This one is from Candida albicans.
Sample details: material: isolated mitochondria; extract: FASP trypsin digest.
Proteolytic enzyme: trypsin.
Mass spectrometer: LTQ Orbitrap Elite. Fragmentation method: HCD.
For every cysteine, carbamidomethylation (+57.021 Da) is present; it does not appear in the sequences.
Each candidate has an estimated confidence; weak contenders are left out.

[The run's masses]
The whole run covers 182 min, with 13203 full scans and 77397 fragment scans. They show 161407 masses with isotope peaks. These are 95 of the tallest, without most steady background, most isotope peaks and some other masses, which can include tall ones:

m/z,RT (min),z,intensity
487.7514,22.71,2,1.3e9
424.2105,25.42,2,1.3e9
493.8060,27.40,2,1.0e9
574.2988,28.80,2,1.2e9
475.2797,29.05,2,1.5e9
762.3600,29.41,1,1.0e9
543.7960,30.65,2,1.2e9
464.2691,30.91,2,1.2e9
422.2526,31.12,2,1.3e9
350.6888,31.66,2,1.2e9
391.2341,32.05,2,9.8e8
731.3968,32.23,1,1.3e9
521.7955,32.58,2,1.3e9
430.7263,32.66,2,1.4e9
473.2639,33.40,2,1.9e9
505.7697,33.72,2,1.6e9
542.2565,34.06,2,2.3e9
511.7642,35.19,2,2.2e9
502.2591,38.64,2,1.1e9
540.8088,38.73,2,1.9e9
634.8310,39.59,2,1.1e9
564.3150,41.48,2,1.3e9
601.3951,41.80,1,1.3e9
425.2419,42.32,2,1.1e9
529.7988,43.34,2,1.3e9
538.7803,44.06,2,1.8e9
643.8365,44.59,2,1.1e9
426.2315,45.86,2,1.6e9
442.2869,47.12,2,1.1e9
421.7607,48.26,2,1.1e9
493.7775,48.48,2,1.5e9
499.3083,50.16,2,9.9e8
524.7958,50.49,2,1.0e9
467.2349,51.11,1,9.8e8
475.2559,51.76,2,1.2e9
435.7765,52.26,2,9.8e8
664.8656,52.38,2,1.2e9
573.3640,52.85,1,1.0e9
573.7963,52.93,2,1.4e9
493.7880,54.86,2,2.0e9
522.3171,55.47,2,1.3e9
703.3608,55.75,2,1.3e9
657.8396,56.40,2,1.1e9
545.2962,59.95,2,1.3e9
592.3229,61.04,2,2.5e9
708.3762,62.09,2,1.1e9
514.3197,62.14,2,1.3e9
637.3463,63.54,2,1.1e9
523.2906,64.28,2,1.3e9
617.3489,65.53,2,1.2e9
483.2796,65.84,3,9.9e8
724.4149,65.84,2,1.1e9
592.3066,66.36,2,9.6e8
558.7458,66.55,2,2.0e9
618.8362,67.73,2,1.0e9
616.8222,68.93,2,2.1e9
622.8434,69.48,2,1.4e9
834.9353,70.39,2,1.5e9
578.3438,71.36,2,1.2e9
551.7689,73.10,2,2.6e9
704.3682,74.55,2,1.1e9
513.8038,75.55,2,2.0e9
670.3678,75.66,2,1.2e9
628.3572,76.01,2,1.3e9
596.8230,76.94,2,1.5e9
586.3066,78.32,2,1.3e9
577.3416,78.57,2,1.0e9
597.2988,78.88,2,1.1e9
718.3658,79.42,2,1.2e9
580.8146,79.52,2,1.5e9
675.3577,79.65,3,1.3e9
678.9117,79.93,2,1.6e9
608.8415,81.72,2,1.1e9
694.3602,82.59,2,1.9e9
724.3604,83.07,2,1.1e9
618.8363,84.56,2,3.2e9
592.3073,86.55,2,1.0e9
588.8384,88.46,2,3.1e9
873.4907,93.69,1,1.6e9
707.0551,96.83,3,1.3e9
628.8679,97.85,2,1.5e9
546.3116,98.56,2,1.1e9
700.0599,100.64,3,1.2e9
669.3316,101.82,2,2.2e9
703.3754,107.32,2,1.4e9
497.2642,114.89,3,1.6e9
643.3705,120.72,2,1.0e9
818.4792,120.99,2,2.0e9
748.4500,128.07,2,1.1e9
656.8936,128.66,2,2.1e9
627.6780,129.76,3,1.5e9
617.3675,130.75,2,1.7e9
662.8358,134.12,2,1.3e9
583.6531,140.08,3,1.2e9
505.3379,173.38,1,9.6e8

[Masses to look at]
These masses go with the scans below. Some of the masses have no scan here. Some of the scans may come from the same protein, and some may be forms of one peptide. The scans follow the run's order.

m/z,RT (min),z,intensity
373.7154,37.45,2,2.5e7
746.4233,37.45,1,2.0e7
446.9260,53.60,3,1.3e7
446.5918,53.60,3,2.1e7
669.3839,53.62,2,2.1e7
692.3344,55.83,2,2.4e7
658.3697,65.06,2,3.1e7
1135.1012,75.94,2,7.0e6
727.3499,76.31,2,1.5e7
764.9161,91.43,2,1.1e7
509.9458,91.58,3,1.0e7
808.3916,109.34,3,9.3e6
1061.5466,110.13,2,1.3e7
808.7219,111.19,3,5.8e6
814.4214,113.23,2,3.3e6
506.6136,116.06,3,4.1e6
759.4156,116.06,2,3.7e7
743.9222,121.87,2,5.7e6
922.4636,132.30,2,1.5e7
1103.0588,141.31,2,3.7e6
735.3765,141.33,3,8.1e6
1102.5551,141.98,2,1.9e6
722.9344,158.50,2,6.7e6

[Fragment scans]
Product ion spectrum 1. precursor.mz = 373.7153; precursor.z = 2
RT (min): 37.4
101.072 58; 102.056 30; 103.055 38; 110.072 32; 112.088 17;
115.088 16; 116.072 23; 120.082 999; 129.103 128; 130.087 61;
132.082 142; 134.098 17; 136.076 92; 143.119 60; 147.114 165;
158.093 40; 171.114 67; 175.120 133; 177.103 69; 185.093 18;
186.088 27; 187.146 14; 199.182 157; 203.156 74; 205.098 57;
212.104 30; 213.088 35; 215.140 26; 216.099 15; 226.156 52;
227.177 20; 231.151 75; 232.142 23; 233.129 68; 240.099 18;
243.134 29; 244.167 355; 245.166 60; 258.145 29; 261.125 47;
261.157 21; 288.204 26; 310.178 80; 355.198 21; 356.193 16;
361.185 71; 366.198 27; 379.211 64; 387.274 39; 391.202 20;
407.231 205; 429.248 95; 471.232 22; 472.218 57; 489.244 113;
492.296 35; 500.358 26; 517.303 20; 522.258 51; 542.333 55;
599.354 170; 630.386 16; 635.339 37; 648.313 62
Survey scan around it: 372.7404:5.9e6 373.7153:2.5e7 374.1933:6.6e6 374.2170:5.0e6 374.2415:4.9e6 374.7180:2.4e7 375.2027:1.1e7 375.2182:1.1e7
Identified fragments: 147.114 is y(1) +K | 244.167 is y(2) +P | 429.248 is y(4) +GQ | 542.333 is y(5) +I | 599.354 is y(6) +G | 205.098 is b(2) +FG | 129.103 is y(1)-H2O | 130.087 is y(1)-NH3 | 226.156 is y(2)-H2O | 355.198 is y(3)-NH3 | 177.103 is a(2) | 143.119 is internal-GI-CO | 158.093 is internal-GQ-CO | 171.114 is internal-GI | 186.088 is internal-GQ | 356.193 is internal-GIGQ | 101.072 is imm Q | 120.082 is imm F
Call: FGIGQPK
Match confidence: 0.85
Alternative assignments: something unlisted (prob. 0.15)
Source protein: CCT-beta (CCT2, Q59YC4)

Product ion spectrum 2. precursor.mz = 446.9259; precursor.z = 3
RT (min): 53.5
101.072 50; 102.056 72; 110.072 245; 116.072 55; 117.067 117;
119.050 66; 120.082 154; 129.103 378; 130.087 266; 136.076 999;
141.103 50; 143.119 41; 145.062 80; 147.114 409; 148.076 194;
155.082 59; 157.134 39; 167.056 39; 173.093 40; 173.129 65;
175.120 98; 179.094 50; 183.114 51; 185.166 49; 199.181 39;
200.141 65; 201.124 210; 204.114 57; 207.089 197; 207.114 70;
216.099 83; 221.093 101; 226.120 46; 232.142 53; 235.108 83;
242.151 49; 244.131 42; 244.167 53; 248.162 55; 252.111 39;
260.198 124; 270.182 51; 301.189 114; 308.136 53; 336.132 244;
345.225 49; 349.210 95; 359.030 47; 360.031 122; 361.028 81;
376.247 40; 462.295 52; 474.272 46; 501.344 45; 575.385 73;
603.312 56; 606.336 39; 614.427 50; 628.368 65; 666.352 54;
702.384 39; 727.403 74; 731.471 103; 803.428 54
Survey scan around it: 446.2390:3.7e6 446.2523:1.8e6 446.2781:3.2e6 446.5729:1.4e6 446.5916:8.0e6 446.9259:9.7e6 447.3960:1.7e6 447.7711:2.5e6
Identified fragments: 147.114 is y(1) +K | 260.198 is y(2) +I | 501.344 is y(4) +QI | 614.427 is y(5) +I | 376.247 is y(6)^2+ +H | 145.062 is b(2) +GS | 129.103 is y(1)-H2O | 130.087 is y(1)-NH3 | 117.067 is a(2) | 101.072 is imm Q | 110.072 is imm H
Call: GSTNLNHIQIIK at M+1
Match confidence: 0.99
Source protein: CCT-beta (CCT2, Q59YC4)

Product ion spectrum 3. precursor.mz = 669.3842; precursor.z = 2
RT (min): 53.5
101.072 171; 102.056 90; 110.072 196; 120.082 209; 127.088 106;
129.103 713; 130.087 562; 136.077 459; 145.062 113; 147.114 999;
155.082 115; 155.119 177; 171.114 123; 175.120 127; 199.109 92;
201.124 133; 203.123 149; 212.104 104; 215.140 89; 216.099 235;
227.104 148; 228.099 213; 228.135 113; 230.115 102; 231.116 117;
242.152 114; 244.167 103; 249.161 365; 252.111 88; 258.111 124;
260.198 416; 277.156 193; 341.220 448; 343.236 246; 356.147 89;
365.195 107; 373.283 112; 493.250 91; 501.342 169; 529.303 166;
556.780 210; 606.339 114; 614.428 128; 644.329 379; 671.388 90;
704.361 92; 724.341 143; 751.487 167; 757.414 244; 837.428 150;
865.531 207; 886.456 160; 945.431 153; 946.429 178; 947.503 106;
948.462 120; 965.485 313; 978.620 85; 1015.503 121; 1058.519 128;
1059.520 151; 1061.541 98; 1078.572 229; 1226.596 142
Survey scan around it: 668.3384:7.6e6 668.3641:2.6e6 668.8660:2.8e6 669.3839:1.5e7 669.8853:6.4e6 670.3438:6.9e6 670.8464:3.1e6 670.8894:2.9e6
Identified fragments: 147.114 is y(1) +K | 260.198 is y(2) +I | 373.283 is y(3) +I | 501.342 is y(4) +Q | 614.428 is y(5) +I | 751.487 is y(6) +H | 865.531 is y(7) +N | 978.620 is y(8) +L | 145.062 is b(2) +GS | 724.341 is b(7) | 837.428 is b(8) +I | 965.485 is b(9) +Q | 1078.572 is b(10) +I | 129.103 is y(1)-H2O | 130.087 is y(1)-NH3 | 228.099 is b(3)-H2O | 948.462 is b(9)-NH3 | 1061.541 is b(10)-NH3 | 365.195 is internal-LNH | 101.072 is imm Q | 110.072 is imm H
Call: GSTNLNHIQIIK
Match confidence: 0.99
Source protein: CCT-beta (CCT2, Q59YC4)

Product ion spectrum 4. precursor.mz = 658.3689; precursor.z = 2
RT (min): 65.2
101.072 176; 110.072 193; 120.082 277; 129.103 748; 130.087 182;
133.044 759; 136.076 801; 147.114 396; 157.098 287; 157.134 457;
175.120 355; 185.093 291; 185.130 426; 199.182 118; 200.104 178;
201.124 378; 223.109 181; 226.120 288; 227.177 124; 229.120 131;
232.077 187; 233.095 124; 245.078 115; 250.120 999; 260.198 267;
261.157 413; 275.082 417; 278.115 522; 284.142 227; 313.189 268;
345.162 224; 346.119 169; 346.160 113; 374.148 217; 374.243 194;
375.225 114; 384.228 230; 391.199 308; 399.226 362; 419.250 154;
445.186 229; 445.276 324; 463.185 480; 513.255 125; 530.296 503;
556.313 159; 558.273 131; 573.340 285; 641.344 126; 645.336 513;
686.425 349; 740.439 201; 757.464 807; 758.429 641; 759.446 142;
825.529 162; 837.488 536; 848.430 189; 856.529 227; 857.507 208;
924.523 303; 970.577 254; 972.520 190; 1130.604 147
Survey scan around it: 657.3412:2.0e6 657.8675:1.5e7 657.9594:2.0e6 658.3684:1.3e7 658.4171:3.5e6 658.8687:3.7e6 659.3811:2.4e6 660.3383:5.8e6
Identified fragments: 147.114 is y(1) +K | 261.157 is y(2) +N | 374.243 is y(3) +L | 445.276 is y(4) +A | 573.340 is y(5) +Q | 686.425 is y(6) +I | 757.464 is y(7) +A | 856.529 is y(8) +V | 970.577 is y(9) +N | 1130.604 is y(10) +C | 185.130 is b(2) +IA | 345.162 is b(3) +C | 558.273 is b(5) +NV | 129.103 is y(1)-H2O | 130.087 is y(1)-NH3 | 556.313 is y(5)-NH3 | 740.439 is y(7)-NH3 | 157.134 is a(2) | 313.189 is internal-AIQ | 346.119 is internal-ACN | 374.148 is internal-CNV | 384.228 is internal-AIQA | 445.186 is internal-ACNV | 101.072 is imm Q | 133.044 is imm C(cam)
Call: IACNVAIQALNK at M+1
Match confidence: 0.99
Source protein: CCT-beta (CCT2, Q59YC4)

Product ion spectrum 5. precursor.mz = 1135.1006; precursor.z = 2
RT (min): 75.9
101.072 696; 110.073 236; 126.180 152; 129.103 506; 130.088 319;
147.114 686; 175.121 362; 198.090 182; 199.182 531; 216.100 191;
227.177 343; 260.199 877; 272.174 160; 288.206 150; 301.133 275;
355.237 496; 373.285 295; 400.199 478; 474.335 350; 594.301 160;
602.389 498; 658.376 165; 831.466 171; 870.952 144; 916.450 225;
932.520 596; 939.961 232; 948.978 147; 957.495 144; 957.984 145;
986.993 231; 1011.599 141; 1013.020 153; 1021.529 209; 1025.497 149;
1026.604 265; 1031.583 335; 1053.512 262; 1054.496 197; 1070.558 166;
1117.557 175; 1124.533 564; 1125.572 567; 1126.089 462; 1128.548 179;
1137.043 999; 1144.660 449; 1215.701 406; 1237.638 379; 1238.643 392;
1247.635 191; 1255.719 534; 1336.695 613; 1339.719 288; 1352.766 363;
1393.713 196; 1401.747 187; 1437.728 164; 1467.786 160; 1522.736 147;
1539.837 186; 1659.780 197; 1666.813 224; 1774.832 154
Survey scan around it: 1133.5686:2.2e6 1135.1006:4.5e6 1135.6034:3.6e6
Identified fragments: 147.114 is y(1) +K | 260.199 is y(2) +L | 373.285 is y(3) +I | 474.335 is y(4) +T | 602.389 is y(6) +GA | 831.466 is y(8) +ND | 932.520 is y(9) +T | 1031.583 is y(10) +V | 1144.660 is y(11) +L | 1215.701 is y(12) +A | 1352.766 is y(13) +H | 1467.786 is y(14) +D | 957.495 is y(19)^2+ | 1021.529 is y(20)^2+ +Q | 227.177 is b(2) +LL | 355.237 is b(3) +Q | 916.450 is b(9) | 1053.512 is b(10) +H | 1124.533 is b(11) +A | 1237.638 is b(12) +L | 1336.695 is b(13) +V | 1437.728 is b(14) +T | 1666.813 is b(16) +ND | 129.103 is y(1)-H2O | 130.088 is y(1)-NH3 | 948.978 is y(19)-NH3^2+ | 1013.020 is y(20)-NH3^2+ | 939.961 is b(19)-NH3^2+ | 199.182 is a(2) | 1125.572 is precursor-H2O^2+ | 1126.089 is precursor-NH3^2+ | 198.090 is internal-QS-H2O | 216.100 is internal-QS | 101.072 is imm Q | 110.073 is imm H | 1238.643 is b(12) isotope
Call: LLQSSSNADHALVTNDGATILK at M+1
Match confidence: 0.99
Source protein: CCT-beta (CCT2, Q59YC4)

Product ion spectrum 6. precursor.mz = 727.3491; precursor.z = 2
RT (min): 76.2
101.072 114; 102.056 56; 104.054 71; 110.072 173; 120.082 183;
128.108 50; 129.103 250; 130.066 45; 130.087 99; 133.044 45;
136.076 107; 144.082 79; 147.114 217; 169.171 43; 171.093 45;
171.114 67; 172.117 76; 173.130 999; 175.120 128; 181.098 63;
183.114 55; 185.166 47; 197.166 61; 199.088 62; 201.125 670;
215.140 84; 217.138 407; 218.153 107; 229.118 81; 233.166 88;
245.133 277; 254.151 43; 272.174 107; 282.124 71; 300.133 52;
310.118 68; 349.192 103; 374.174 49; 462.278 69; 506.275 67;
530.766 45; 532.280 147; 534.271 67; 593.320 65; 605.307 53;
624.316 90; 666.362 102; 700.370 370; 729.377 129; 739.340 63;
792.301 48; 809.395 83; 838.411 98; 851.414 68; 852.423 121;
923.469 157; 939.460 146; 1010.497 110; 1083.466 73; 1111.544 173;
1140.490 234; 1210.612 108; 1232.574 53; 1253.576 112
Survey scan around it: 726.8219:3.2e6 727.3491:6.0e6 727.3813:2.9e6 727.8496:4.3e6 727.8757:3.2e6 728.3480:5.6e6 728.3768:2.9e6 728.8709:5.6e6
Identified fragments: 147.114 is y(1) +K | 218.153 is y(2) +A | 349.192 is y(3) +M | 462.278 is y(4) +L | 593.320 is y(5) +M | 809.395 is y(7) +SE | 1083.466 is y(10) +GGC | 1140.490 is y(11) +G | 1253.576 is y(12) +L | 201.125 is b(2) +TV | 129.103 is y(1)-H2O | 130.087 is y(1)-NH3 | 183.114 is b(2)-H2O | 173.130 is a(2) | 374.174 is internal-EML | 102.056 is imm E | 104.054 is imm M | 133.044 is imm C(cam)
Call: TVLGGGCSEMLMAK
Match confidence: 0.99
Source protein: CCT-beta (CCT2, Q59YC4)

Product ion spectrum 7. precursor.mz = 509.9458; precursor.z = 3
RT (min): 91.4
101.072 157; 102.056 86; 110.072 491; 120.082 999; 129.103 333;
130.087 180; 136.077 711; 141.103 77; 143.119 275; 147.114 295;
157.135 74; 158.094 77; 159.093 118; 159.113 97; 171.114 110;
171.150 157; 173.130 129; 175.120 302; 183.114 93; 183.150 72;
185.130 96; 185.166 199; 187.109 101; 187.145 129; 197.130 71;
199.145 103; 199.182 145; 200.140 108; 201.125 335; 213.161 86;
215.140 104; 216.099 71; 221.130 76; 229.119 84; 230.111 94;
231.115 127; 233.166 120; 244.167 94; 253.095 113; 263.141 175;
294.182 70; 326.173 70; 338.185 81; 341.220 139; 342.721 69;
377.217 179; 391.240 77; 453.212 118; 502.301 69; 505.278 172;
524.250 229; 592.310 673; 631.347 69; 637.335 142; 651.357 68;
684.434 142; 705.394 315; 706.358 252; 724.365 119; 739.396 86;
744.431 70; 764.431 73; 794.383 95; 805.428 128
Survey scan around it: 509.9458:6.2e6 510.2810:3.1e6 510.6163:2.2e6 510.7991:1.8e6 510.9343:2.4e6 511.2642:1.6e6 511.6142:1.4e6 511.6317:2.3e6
Identified fragments: 175.120 is y(1) +R | 377.217 is y(3) +TT | 505.278 is y(4) +Q | 592.310 is y(5) +S | 705.394 is y(6) +L | 201.125 is b(2) +SL | 338.185 is b(3) +H | 453.212 is b(4) +D | 524.250 is b(5) +A | 637.335 is b(6) +L | 724.365 is b(7) +S | 158.094 is y(1)-NH3 | 183.114 is b(2)-H2O | 706.358 is b(7)-H2O | 805.428 is b(8)-H2O | 173.130 is a(2) | 101.072 is imm Q | 110.072 is imm H
Call: SLHDALSVLSQTTR
Match confidence: 0.99
Source protein: CCT-beta (CCT2, Q59YC4)

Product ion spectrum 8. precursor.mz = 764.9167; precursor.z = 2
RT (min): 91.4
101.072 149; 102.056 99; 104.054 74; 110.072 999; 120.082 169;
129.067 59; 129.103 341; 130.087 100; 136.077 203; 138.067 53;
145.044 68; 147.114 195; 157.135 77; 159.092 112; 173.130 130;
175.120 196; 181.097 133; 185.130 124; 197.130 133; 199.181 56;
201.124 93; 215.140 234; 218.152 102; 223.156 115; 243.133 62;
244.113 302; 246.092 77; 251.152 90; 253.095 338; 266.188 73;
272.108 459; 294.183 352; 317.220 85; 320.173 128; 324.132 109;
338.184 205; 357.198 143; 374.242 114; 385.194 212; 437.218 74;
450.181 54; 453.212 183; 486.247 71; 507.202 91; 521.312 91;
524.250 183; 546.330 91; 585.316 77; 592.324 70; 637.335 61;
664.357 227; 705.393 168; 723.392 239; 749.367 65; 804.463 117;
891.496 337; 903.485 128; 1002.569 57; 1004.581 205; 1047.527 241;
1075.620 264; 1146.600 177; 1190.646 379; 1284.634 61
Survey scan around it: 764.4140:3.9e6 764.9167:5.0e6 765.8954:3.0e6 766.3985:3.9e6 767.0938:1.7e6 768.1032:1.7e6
Identified fragments: 175.120 is y(1) +R | 705.393 is y(6) | 804.463 is y(7) +V | 891.496 is y(8) +S | 1004.581 is y(9) +L | 1075.620 is y(10) +A | 1190.646 is y(11) +D | 664.357 is y(12)^2+ +H | 201.124 is b(2) +SL | 338.184 is b(3) +H | 453.212 is b(4) +D | 524.250 is b(5) +A | 637.335 is b(6) +L | 320.173 is b(3)-H2O | 173.130 is a(2) | 324.132 is internal-HDA | 437.218 is internal-LHDA | 101.072 is imm Q | 110.072 is imm H
Call: SLHDALSVLSQTTR at M+1
Match confidence: 0.99
Source protein: CCT-beta (CCT2, Q59YC4)

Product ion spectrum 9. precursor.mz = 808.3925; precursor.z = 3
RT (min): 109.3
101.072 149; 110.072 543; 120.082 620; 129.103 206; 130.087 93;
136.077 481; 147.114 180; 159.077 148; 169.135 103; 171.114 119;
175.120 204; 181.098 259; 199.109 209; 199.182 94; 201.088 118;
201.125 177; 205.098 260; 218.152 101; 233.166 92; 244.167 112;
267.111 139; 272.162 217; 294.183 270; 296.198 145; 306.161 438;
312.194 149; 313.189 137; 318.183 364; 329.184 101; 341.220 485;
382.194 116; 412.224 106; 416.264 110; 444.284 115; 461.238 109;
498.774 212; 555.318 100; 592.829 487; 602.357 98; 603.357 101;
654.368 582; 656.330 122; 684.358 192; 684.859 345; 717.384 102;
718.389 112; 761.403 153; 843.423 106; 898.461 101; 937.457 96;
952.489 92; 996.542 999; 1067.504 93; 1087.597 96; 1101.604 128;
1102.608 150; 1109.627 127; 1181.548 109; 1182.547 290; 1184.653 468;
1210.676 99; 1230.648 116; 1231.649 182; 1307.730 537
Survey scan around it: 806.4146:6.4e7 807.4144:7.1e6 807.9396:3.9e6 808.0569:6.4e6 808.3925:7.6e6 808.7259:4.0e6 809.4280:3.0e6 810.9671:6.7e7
Identified fragments: 175.120 is y(1) +R | 306.161 is y(2) +M | 761.403 is y(7) | 898.461 is y(8) +H | 843.423 is y(16)^2+ | 937.457 is y(18)^2+ +GM | 159.077 is b(2) +SA | 272.162 is b(3) +I | 1182.547 is b(12) | 1067.504 is y(20)-NH3^2+ | 244.167 is a(3) | 341.220 is internal-GIVA | 110.072 is imm H | 136.077 is imm Y
Call: SAIYNGMSTSGLDLNHGIVADMR at M+1
Match confidence: 0.85
Alternative assignments: SAIYN(+0.98)GMSTSGLDLNHGIVADMR (prob. 0.05)
The 1 Da shift has two readings: isotope or deamidation.
Source protein: CCT-beta (CCT2, Q59YC4)

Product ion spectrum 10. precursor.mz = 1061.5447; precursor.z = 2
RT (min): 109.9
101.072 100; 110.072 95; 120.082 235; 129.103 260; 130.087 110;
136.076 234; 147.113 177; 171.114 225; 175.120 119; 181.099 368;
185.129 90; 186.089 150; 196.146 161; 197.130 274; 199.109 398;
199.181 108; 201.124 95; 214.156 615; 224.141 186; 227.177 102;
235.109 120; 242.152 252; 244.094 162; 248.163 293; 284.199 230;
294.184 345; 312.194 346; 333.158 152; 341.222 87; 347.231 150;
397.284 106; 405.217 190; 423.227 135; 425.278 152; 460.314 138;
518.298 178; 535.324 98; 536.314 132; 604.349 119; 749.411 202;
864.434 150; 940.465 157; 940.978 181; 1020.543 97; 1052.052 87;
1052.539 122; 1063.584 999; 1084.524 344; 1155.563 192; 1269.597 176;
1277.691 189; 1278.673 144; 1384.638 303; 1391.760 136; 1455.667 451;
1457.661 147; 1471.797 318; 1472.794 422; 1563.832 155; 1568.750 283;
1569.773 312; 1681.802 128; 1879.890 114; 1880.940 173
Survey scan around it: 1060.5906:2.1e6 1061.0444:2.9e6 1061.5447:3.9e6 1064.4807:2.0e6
Identified fragments: 147.113 is y(1) +K | 248.163 is y(2) +T | 347.231 is y(3) +V | 460.314 is y(4) +L | 749.411 is y(7) +SSD | 864.434 is y(8) +D | 1084.524 is y(10) +GY | 1155.563 is y(11) +A | 1269.597 is y(12) +N | 1384.638 is y(13) +D | 1455.667 is y(14) +A | 1568.750 is y(15) +L | 940.465 is y(18)^2+ +PTI | 242.152 is b(2) +QL | 129.103 is y(1)-H2O | 130.087 is y(1)-NH3 | 224.141 is b(2)-H2O | 423.227 is b(4)-NH3 | 535.324 is b(5)-H2O | 536.314 is b(5)-NH3 | 1020.543 is b(10)-NH3 | 101.072 is a(1) | 214.156 is a(2) | 1052.052 is precursor-H2O^2+ | 1052.539 is precursor-NH3^2+ | 294.184 is internal-LPT-H2O | 312.194 is internal-LPT | 425.278 is internal-LPTI | 136.076 is imm Y
Call: QLPTILADNAGYDSSDLVTK at M+1
Match confidence: 0.99
Source protein: CCT-beta (CCT2, Q59YC4)

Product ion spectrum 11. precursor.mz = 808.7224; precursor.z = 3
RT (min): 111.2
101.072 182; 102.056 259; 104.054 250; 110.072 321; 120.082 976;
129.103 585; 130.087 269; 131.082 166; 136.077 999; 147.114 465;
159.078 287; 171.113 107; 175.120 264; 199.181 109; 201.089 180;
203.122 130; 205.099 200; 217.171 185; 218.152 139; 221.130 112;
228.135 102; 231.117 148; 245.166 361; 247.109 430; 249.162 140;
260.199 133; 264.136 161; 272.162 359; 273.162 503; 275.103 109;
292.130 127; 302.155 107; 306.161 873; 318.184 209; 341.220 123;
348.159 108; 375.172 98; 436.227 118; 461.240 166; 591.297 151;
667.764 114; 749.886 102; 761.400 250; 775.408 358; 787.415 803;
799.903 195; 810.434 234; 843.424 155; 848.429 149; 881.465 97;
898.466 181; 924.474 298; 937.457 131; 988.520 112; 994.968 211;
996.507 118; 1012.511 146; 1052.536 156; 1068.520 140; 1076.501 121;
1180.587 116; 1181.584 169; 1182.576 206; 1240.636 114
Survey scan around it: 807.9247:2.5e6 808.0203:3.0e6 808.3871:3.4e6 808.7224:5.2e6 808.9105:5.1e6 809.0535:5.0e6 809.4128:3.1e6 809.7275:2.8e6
Identified fragments: 175.120 is y(1) +R | 306.161 is y(2) +M | 591.297 is y(5) +VAD | 761.400 is y(7) +GI | 898.466 is y(8) +H | 1012.511 is y(9) +N | 799.903 is y(15)^2+ | 843.424 is y(16)^2+ +S | 937.457 is y(18)^2+ +GM | 994.968 is y(19)^2+ +N(+0.98) | 1076.501 is y(20)^2+ +Y | 159.078 is b(2) +SA | 272.162 is b(3) +I | 131.082 is a(2) | 341.220 is internal-GIVA | 104.054 is imm M | 110.072 is imm H | 136.077 is imm Y
Call: SAIYN(+0.98)GMSTSGLDLNHGIVADMR at M+1
Match confidence: 0.90
Source protein: CCT-beta (CCT2, Q59YC4)

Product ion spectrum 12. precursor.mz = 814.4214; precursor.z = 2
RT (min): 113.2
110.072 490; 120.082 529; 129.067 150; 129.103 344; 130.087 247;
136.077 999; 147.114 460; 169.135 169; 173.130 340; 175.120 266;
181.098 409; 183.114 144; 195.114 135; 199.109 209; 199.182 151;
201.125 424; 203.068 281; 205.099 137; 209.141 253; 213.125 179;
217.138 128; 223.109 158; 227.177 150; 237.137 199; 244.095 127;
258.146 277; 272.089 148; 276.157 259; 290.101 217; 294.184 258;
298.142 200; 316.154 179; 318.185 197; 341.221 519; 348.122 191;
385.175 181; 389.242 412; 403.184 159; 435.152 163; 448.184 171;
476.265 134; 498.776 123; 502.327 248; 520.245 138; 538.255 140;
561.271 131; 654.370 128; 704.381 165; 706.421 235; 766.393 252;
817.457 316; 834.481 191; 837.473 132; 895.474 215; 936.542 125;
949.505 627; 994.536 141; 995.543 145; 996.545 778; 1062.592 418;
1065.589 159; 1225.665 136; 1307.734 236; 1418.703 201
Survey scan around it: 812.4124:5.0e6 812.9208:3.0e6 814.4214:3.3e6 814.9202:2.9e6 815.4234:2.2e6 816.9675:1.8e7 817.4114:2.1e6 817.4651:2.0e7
Identified fragments: 147.114 is y(1) +K | 276.157 is y(2) +E | 389.242 is y(3) +L | 502.327 is y(4) +I | 706.421 is y(6) +GF | 834.481 is y(7) +Q | 949.505 is y(8) +D | 1062.592 is y(9) +L | 1225.665 is y(10) +Y | 201.125 is b(2) +LS | 316.154 is b(3) +D | 403.184 is b(4) +S | 129.103 is y(1)-H2O | 130.087 is y(1)-NH3 | 258.146 is y(2)-H2O | 817.457 is y(7)-NH3 | 183.114 is b(2)-H2O | 298.142 is b(3)-H2O | 385.175 is b(4)-H2O | 173.130 is a(2) | 199.182 is internal-IL-CO | 203.068 is internal-SD | 205.099 is internal-GF | 227.177 is internal-IL | 244.095 is internal-DQ | 272.089 is internal-SDS-H2O | 290.101 is internal-SDS | 318.185 is internal-GFI | 448.184 is internal-DQGF | 520.245 is internal-YLDQ | 120.082 is imm F | 136.077 is imm Y
Call: LSDSYLDQGFILEK
Match confidence: 0.99
Source protein: CCT-beta (CCT2, Q59YC4)

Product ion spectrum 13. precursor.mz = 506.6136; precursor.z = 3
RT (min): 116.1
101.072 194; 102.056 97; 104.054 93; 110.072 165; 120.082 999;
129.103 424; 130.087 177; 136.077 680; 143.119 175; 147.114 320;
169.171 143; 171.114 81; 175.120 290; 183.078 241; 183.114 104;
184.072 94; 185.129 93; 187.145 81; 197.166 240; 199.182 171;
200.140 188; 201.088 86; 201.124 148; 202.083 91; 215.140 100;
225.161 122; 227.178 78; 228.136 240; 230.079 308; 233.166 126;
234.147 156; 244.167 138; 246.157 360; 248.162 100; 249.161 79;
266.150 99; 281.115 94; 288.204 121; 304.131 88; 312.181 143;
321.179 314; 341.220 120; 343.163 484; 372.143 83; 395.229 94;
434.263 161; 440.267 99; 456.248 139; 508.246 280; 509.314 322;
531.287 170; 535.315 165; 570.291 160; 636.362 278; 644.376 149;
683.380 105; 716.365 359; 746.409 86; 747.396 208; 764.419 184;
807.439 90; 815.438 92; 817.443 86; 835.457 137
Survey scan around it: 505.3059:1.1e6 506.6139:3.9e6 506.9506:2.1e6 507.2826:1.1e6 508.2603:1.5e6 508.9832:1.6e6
Identified fragments: 147.114 is y(1) +K | 234.147 is y(2) +S | 321.179 is y(3) +S | 434.263 is y(4) +L | 535.315 is y(5) +T | 636.362 is y(6) +T | 764.419 is y(7) +Q | 835.457 is y(8) +A | 230.079 is b(2) +ND | 343.163 is b(3) +L | 456.248 is b(4) +L | 570.291 is b(5) +N | 683.380 is b(6) +I | 129.103 is y(1)-H2O | 130.087 is y(1)-NH3 | 746.409 is y(7)-H2O | 747.396 is y(7)-NH3 | 817.443 is y(8)-H2O | 202.083 is a(2) | 341.220 is internal-LLN | 101.072 is imm Q
Call: NDLLNIAQTTLSSK
Match confidence: 0.99
Source protein: CCT-beta (CCT2, Q59YC4)

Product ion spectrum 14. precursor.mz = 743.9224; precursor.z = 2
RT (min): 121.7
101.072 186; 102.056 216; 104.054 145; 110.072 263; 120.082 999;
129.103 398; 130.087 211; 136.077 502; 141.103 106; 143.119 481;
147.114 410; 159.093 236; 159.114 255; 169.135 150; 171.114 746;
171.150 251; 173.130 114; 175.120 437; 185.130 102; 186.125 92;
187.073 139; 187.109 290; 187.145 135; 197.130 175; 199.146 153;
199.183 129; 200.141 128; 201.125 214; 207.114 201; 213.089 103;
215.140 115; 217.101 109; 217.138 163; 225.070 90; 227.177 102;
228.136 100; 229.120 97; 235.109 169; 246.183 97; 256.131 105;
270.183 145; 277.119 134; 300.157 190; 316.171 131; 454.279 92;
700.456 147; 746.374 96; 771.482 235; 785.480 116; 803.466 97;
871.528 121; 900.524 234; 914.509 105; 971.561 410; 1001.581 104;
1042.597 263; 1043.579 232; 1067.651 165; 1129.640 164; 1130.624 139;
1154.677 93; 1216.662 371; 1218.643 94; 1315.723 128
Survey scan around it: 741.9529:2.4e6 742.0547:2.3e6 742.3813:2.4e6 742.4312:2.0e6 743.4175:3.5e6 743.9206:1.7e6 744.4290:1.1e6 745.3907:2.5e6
Identified fragments: 175.120 is y(1) +R | 771.482 is y(7) | 900.524 is y(8) +E | 971.561 is y(9) +A | 1042.597 is y(10) +A | 1129.640 is y(11) +S | 1216.662 is y(12) +S | 1315.723 is y(13) +V | 171.114 is b(2) +AV | 270.183 is b(3) +V | 143.119 is a(2) | 300.157 is internal-AEV | 102.056 is imm E
Call: AVVSSAAEAAEVLLR at M+1
Match confidence: 0.99
Source protein: CCT-beta (CCT2, Q59YC4)

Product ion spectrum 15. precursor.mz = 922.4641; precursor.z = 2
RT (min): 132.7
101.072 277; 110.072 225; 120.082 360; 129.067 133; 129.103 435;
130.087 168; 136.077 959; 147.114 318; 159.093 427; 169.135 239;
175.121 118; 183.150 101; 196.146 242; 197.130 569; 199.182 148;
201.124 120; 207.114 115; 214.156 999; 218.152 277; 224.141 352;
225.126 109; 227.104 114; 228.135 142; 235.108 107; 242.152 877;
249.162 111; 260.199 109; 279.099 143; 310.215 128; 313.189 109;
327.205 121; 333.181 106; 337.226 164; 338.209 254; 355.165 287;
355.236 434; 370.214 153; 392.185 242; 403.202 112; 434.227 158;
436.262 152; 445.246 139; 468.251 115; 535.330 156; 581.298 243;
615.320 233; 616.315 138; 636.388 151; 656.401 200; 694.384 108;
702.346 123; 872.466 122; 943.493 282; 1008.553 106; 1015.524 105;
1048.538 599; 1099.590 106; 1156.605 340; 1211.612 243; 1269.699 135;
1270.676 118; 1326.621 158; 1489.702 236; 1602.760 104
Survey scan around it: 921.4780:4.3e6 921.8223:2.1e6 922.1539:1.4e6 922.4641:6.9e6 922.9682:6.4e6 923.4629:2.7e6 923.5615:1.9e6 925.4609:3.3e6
Identified fragments: 147.114 is y(1) +K | 218.152 is y(2) +A | 333.181 is y(3) +D | 434.227 is y(4) +T | 581.298 is y(5) +F | 694.384 is y(6) +L | 1048.538 is y(9) +PEQ | 1211.612 is y(10) +Y | 1326.621 is y(11) +D | 1489.702 is y(12) +Y | 242.152 is b(2) +QL | 355.236 is b(3) +I | 129.103 is y(1)-H2O | 130.087 is y(1)-NH3 | 201.124 is y(2)-NH3 | 224.141 is b(2)-H2O | 225.126 is b(2)-NH3 | 337.226 is b(3)-H2O | 338.209 is b(3)-NH3 | 615.320 is b(5)-H2O | 101.072 is a(1) | 214.156 is a(2) | 227.104 is internal-PE | 279.099 is internal-YD | 355.165 is internal-PEQ | 392.185 is internal-IYD | 468.251 is internal-PEQL | 120.082 is imm F | 136.077 is imm Y
Call: QLIYDYPEQLFTDAK
Match confidence: 0.99
Source protein: CCT-beta (CCT2, Q59YC4)
Probably mixed in: GDLWTLGGVAAVQESGGPK, 2+, precursor 921.48. Ions: 445.246 is y(5) | 702.346 is y(7) | 943.493 is y(10) | 1099.590 is y(12) | 1156.605 is y(13)

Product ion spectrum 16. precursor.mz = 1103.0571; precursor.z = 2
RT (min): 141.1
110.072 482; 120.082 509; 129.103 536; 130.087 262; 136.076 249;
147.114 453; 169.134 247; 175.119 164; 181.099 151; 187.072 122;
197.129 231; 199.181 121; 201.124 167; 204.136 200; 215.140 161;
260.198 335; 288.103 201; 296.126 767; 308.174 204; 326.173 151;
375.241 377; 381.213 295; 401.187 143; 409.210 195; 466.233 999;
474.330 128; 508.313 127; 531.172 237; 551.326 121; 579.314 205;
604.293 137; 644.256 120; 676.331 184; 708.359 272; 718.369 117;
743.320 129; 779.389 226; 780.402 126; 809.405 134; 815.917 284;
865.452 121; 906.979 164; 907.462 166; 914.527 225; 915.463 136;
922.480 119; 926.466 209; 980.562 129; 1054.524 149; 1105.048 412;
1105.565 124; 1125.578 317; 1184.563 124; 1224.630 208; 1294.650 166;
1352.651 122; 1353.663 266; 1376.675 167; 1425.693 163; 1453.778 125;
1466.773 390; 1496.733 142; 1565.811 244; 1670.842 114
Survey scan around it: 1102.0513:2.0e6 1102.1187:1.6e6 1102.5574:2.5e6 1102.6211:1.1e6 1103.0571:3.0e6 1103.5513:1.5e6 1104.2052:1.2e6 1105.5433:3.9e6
Identified fragments: 147.114 is y(1) +K | 260.198 is y(2) +L | 508.313 is y(4) +TF | 809.405 is y(7) +GED | 922.480 is y(8) +I | 308.174 is b(3) +LGH | 129.103 is y(1)-H2O | 130.087 is y(1)-NH3 | 1376.675 is b(12)-H2O | 110.072 is imm H | 120.082 is imm F
Call: LGHCESIEEIIIGEDTFLK at M+2
Match confidence: 0.70
Alternative assignments: something unlisted (prob. 0.30)
Source protein: CCT-beta (CCT2, Q59YC4), if the peptide is right

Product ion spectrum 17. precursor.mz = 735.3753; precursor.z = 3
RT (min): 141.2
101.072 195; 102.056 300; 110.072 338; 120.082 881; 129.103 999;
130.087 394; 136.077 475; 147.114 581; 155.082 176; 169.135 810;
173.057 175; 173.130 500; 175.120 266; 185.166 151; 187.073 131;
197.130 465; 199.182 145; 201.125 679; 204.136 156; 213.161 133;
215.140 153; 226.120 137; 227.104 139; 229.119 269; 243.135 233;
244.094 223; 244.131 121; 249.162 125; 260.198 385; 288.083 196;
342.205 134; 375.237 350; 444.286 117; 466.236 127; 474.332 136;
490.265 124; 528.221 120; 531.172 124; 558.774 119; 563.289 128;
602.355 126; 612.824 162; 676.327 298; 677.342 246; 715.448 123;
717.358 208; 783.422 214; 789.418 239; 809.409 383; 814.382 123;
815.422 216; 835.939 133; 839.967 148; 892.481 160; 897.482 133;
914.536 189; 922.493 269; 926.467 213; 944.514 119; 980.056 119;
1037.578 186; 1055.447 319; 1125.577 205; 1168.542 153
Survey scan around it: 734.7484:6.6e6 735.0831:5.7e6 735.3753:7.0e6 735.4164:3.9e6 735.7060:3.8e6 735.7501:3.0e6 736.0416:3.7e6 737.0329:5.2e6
Identified fragments: 147.114 is y(1) +K | 260.198 is y(2) +L | 204.136 is y(3)^2+ +F | 809.409 is y(7) | 922.493 is y(8) +I | 1055.447 is b(9) | 528.221 is b(9)^2+ | 1168.542 is b(10) +I | 129.103 is y(1)-H2O | 130.087 is y(1)-NH3 | 717.358 is b(13)-H2O^2+ | 102.056 is imm E | 110.072 is imm H | 120.082 is imm F
Call: LGHCESIEEIIIGEDTFLK at M+1
Match confidence: 0.90
Source protein: CCT-beta (CCT2, Q59YC4)

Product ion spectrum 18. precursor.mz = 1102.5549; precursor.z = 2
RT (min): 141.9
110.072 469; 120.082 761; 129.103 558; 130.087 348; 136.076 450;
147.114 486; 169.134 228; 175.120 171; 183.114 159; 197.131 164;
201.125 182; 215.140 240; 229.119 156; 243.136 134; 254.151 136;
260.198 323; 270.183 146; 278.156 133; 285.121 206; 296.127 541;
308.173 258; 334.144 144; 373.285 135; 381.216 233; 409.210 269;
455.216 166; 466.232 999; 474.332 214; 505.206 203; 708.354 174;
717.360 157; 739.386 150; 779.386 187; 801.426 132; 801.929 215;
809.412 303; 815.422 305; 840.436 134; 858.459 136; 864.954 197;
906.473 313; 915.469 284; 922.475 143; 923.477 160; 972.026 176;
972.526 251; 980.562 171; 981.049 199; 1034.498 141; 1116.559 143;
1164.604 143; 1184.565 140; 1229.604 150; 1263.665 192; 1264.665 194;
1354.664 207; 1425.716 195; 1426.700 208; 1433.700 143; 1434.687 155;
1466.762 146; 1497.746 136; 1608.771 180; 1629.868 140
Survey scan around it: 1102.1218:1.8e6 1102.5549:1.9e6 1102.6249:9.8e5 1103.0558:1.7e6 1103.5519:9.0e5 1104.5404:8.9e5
Identified fragments: 147.114 is y(1) +K | 260.198 is y(2) +L | 809.412 is y(7) | 922.475 is y(8) +I | 308.173 is b(3) +LGH | 129.103 is y(1)-H2O | 130.087 is y(1)-NH3 | 1433.700 is b(13)-H2O | 717.360 is b(13)-H2O^2+ | 110.072 is imm H | 120.082 is imm F | 923.477 is y(8) isotope
Call: LGHCESIEEIIIGEDTFLK at M+1
Match confidence: 0.35
Alternative assignments: something unlisted (prob. 0.65)
Source protein: CCT-beta (CCT2, Q59YC4), if the peptide is right

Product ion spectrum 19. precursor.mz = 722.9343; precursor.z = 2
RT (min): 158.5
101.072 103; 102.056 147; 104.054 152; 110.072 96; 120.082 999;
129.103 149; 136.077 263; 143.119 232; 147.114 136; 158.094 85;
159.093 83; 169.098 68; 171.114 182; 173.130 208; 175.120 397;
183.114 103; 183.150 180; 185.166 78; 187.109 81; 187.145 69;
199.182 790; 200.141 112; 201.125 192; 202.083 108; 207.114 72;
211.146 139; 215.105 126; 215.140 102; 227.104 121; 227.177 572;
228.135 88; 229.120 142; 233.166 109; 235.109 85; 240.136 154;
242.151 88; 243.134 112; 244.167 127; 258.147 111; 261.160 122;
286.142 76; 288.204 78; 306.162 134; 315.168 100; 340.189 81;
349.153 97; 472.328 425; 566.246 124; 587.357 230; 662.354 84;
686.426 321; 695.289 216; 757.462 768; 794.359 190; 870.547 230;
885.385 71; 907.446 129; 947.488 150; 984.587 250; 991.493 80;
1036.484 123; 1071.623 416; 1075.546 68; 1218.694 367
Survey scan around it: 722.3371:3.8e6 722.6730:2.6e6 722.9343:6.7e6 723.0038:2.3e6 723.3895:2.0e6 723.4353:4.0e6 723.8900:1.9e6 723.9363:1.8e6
Identified fragments: 175.120 is y(1) +R | 288.204 is y(2) +L | 472.328 is y(4) +AI | 587.357 is y(5) +D | 686.426 is y(6) +V | 757.462 is y(7) +A | 870.547 is y(8) +L | 984.587 is y(9) +N | 1071.623 is y(10) +S | 1218.694 is y(11) +F | 227.177 is b(2) +LL | 158.094 is y(1)-NH3 | 199.182 is a(2) | 143.119 is internal-AV-CO | 171.114 is internal-AV | 200.141 is internal-NL-CO | 202.083 is internal-SN | 207.114 is internal-FS-CO | 228.135 is internal-NL | 233.166 is internal-LF-CO | 235.109 is internal-FS | 261.160 is internal-LF | 286.142 is internal-AVD | 315.168 is internal-SNL | 349.153 is internal-FSN | 120.082 is imm F
Call: LLFSNLAVDAILR
Match confidence: 0.99
Source protein: CCT-beta (CCT2, Q59YC4)
Probably mixed in: VDTIDDPEMLELVEMEMR, 3+, precursor 722.34. Ions: 215.105 is b(2) | 306.162 is y(2) | 566.246 is y(4) | 695.289 is y(5) | 794.359 is y(6) | 885.385 is b(8) | 907.446 is y(7) | 1036.484 is y(8)

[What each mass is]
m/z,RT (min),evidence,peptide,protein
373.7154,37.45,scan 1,FGIGQPK,CCT2
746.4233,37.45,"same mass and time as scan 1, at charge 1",FGIGQPK,CCT2
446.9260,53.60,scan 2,GSTNLNHIQIIK at M+1,CCT2
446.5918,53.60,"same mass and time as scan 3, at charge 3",GSTNLNHIQIIK,CCT2
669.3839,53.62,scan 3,GSTNLNHIQIIK,CCT2
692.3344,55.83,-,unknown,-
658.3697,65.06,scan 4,IACNVAIQALNK at M+1,CCT2
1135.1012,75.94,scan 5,LLQSSSNADHALVTNDGATILK at M+1,CCT2
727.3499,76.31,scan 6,TVLGGGCSEMLMAK,CCT2
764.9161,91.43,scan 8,SLHDALSVLSQTTR at M+1,CCT2
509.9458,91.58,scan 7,SLHDALSVLSQTTR,CCT2
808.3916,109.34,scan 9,SAIYNGMSTSGLDLNHGIVADMR at M+1,CCT2
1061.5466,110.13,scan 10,QLPTILADNAGYDSSDLVTK at M+1,CCT2
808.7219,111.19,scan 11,SAIYN(+0.98)GMSTSGLDLNHGIVADMR at M+1,CCT2
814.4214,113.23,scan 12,LSDSYLDQGFILEK,CCT2
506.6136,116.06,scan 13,NDLLNIAQTTLSSK,CCT2
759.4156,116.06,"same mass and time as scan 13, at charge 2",NDLLNIAQTTLSSK,CCT2
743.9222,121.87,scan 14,AVVSSAAEAAEVLLR at M+1,CCT2
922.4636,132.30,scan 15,QLIYDYPEQLFTDAK,CCT2
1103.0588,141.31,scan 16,LGHCESIEEIIIGEDTFLK at M+2 (uncertain),"CCT2, if the peptide is right"
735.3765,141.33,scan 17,LGHCESIEEIIIGEDTFLK at M+1,CCT2
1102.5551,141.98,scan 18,LGHCESIEEIIIGEDTFLK at M+1 (only a guess),"CCT2, if the peptide is right"
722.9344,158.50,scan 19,LLFSNLAVDAILR,CCT2

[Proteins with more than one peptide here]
- Scans 1, 2, 3, 4, 5, 6, 7, 8, 9, 10, 11, 12, 13, 14, 15, 17 and 19: 14 peptides of CCT-beta (CCT2, Q59YC4). These scans cover residues 45-66, 126-137, 151-164, 171-183, 186-197, 203-216, 218-224, 288-302, 337-355, 383-396, 400-413, 439-458, 461-483 and 496-510 of its 526 residues. Scans 16 and 18 may belong here too.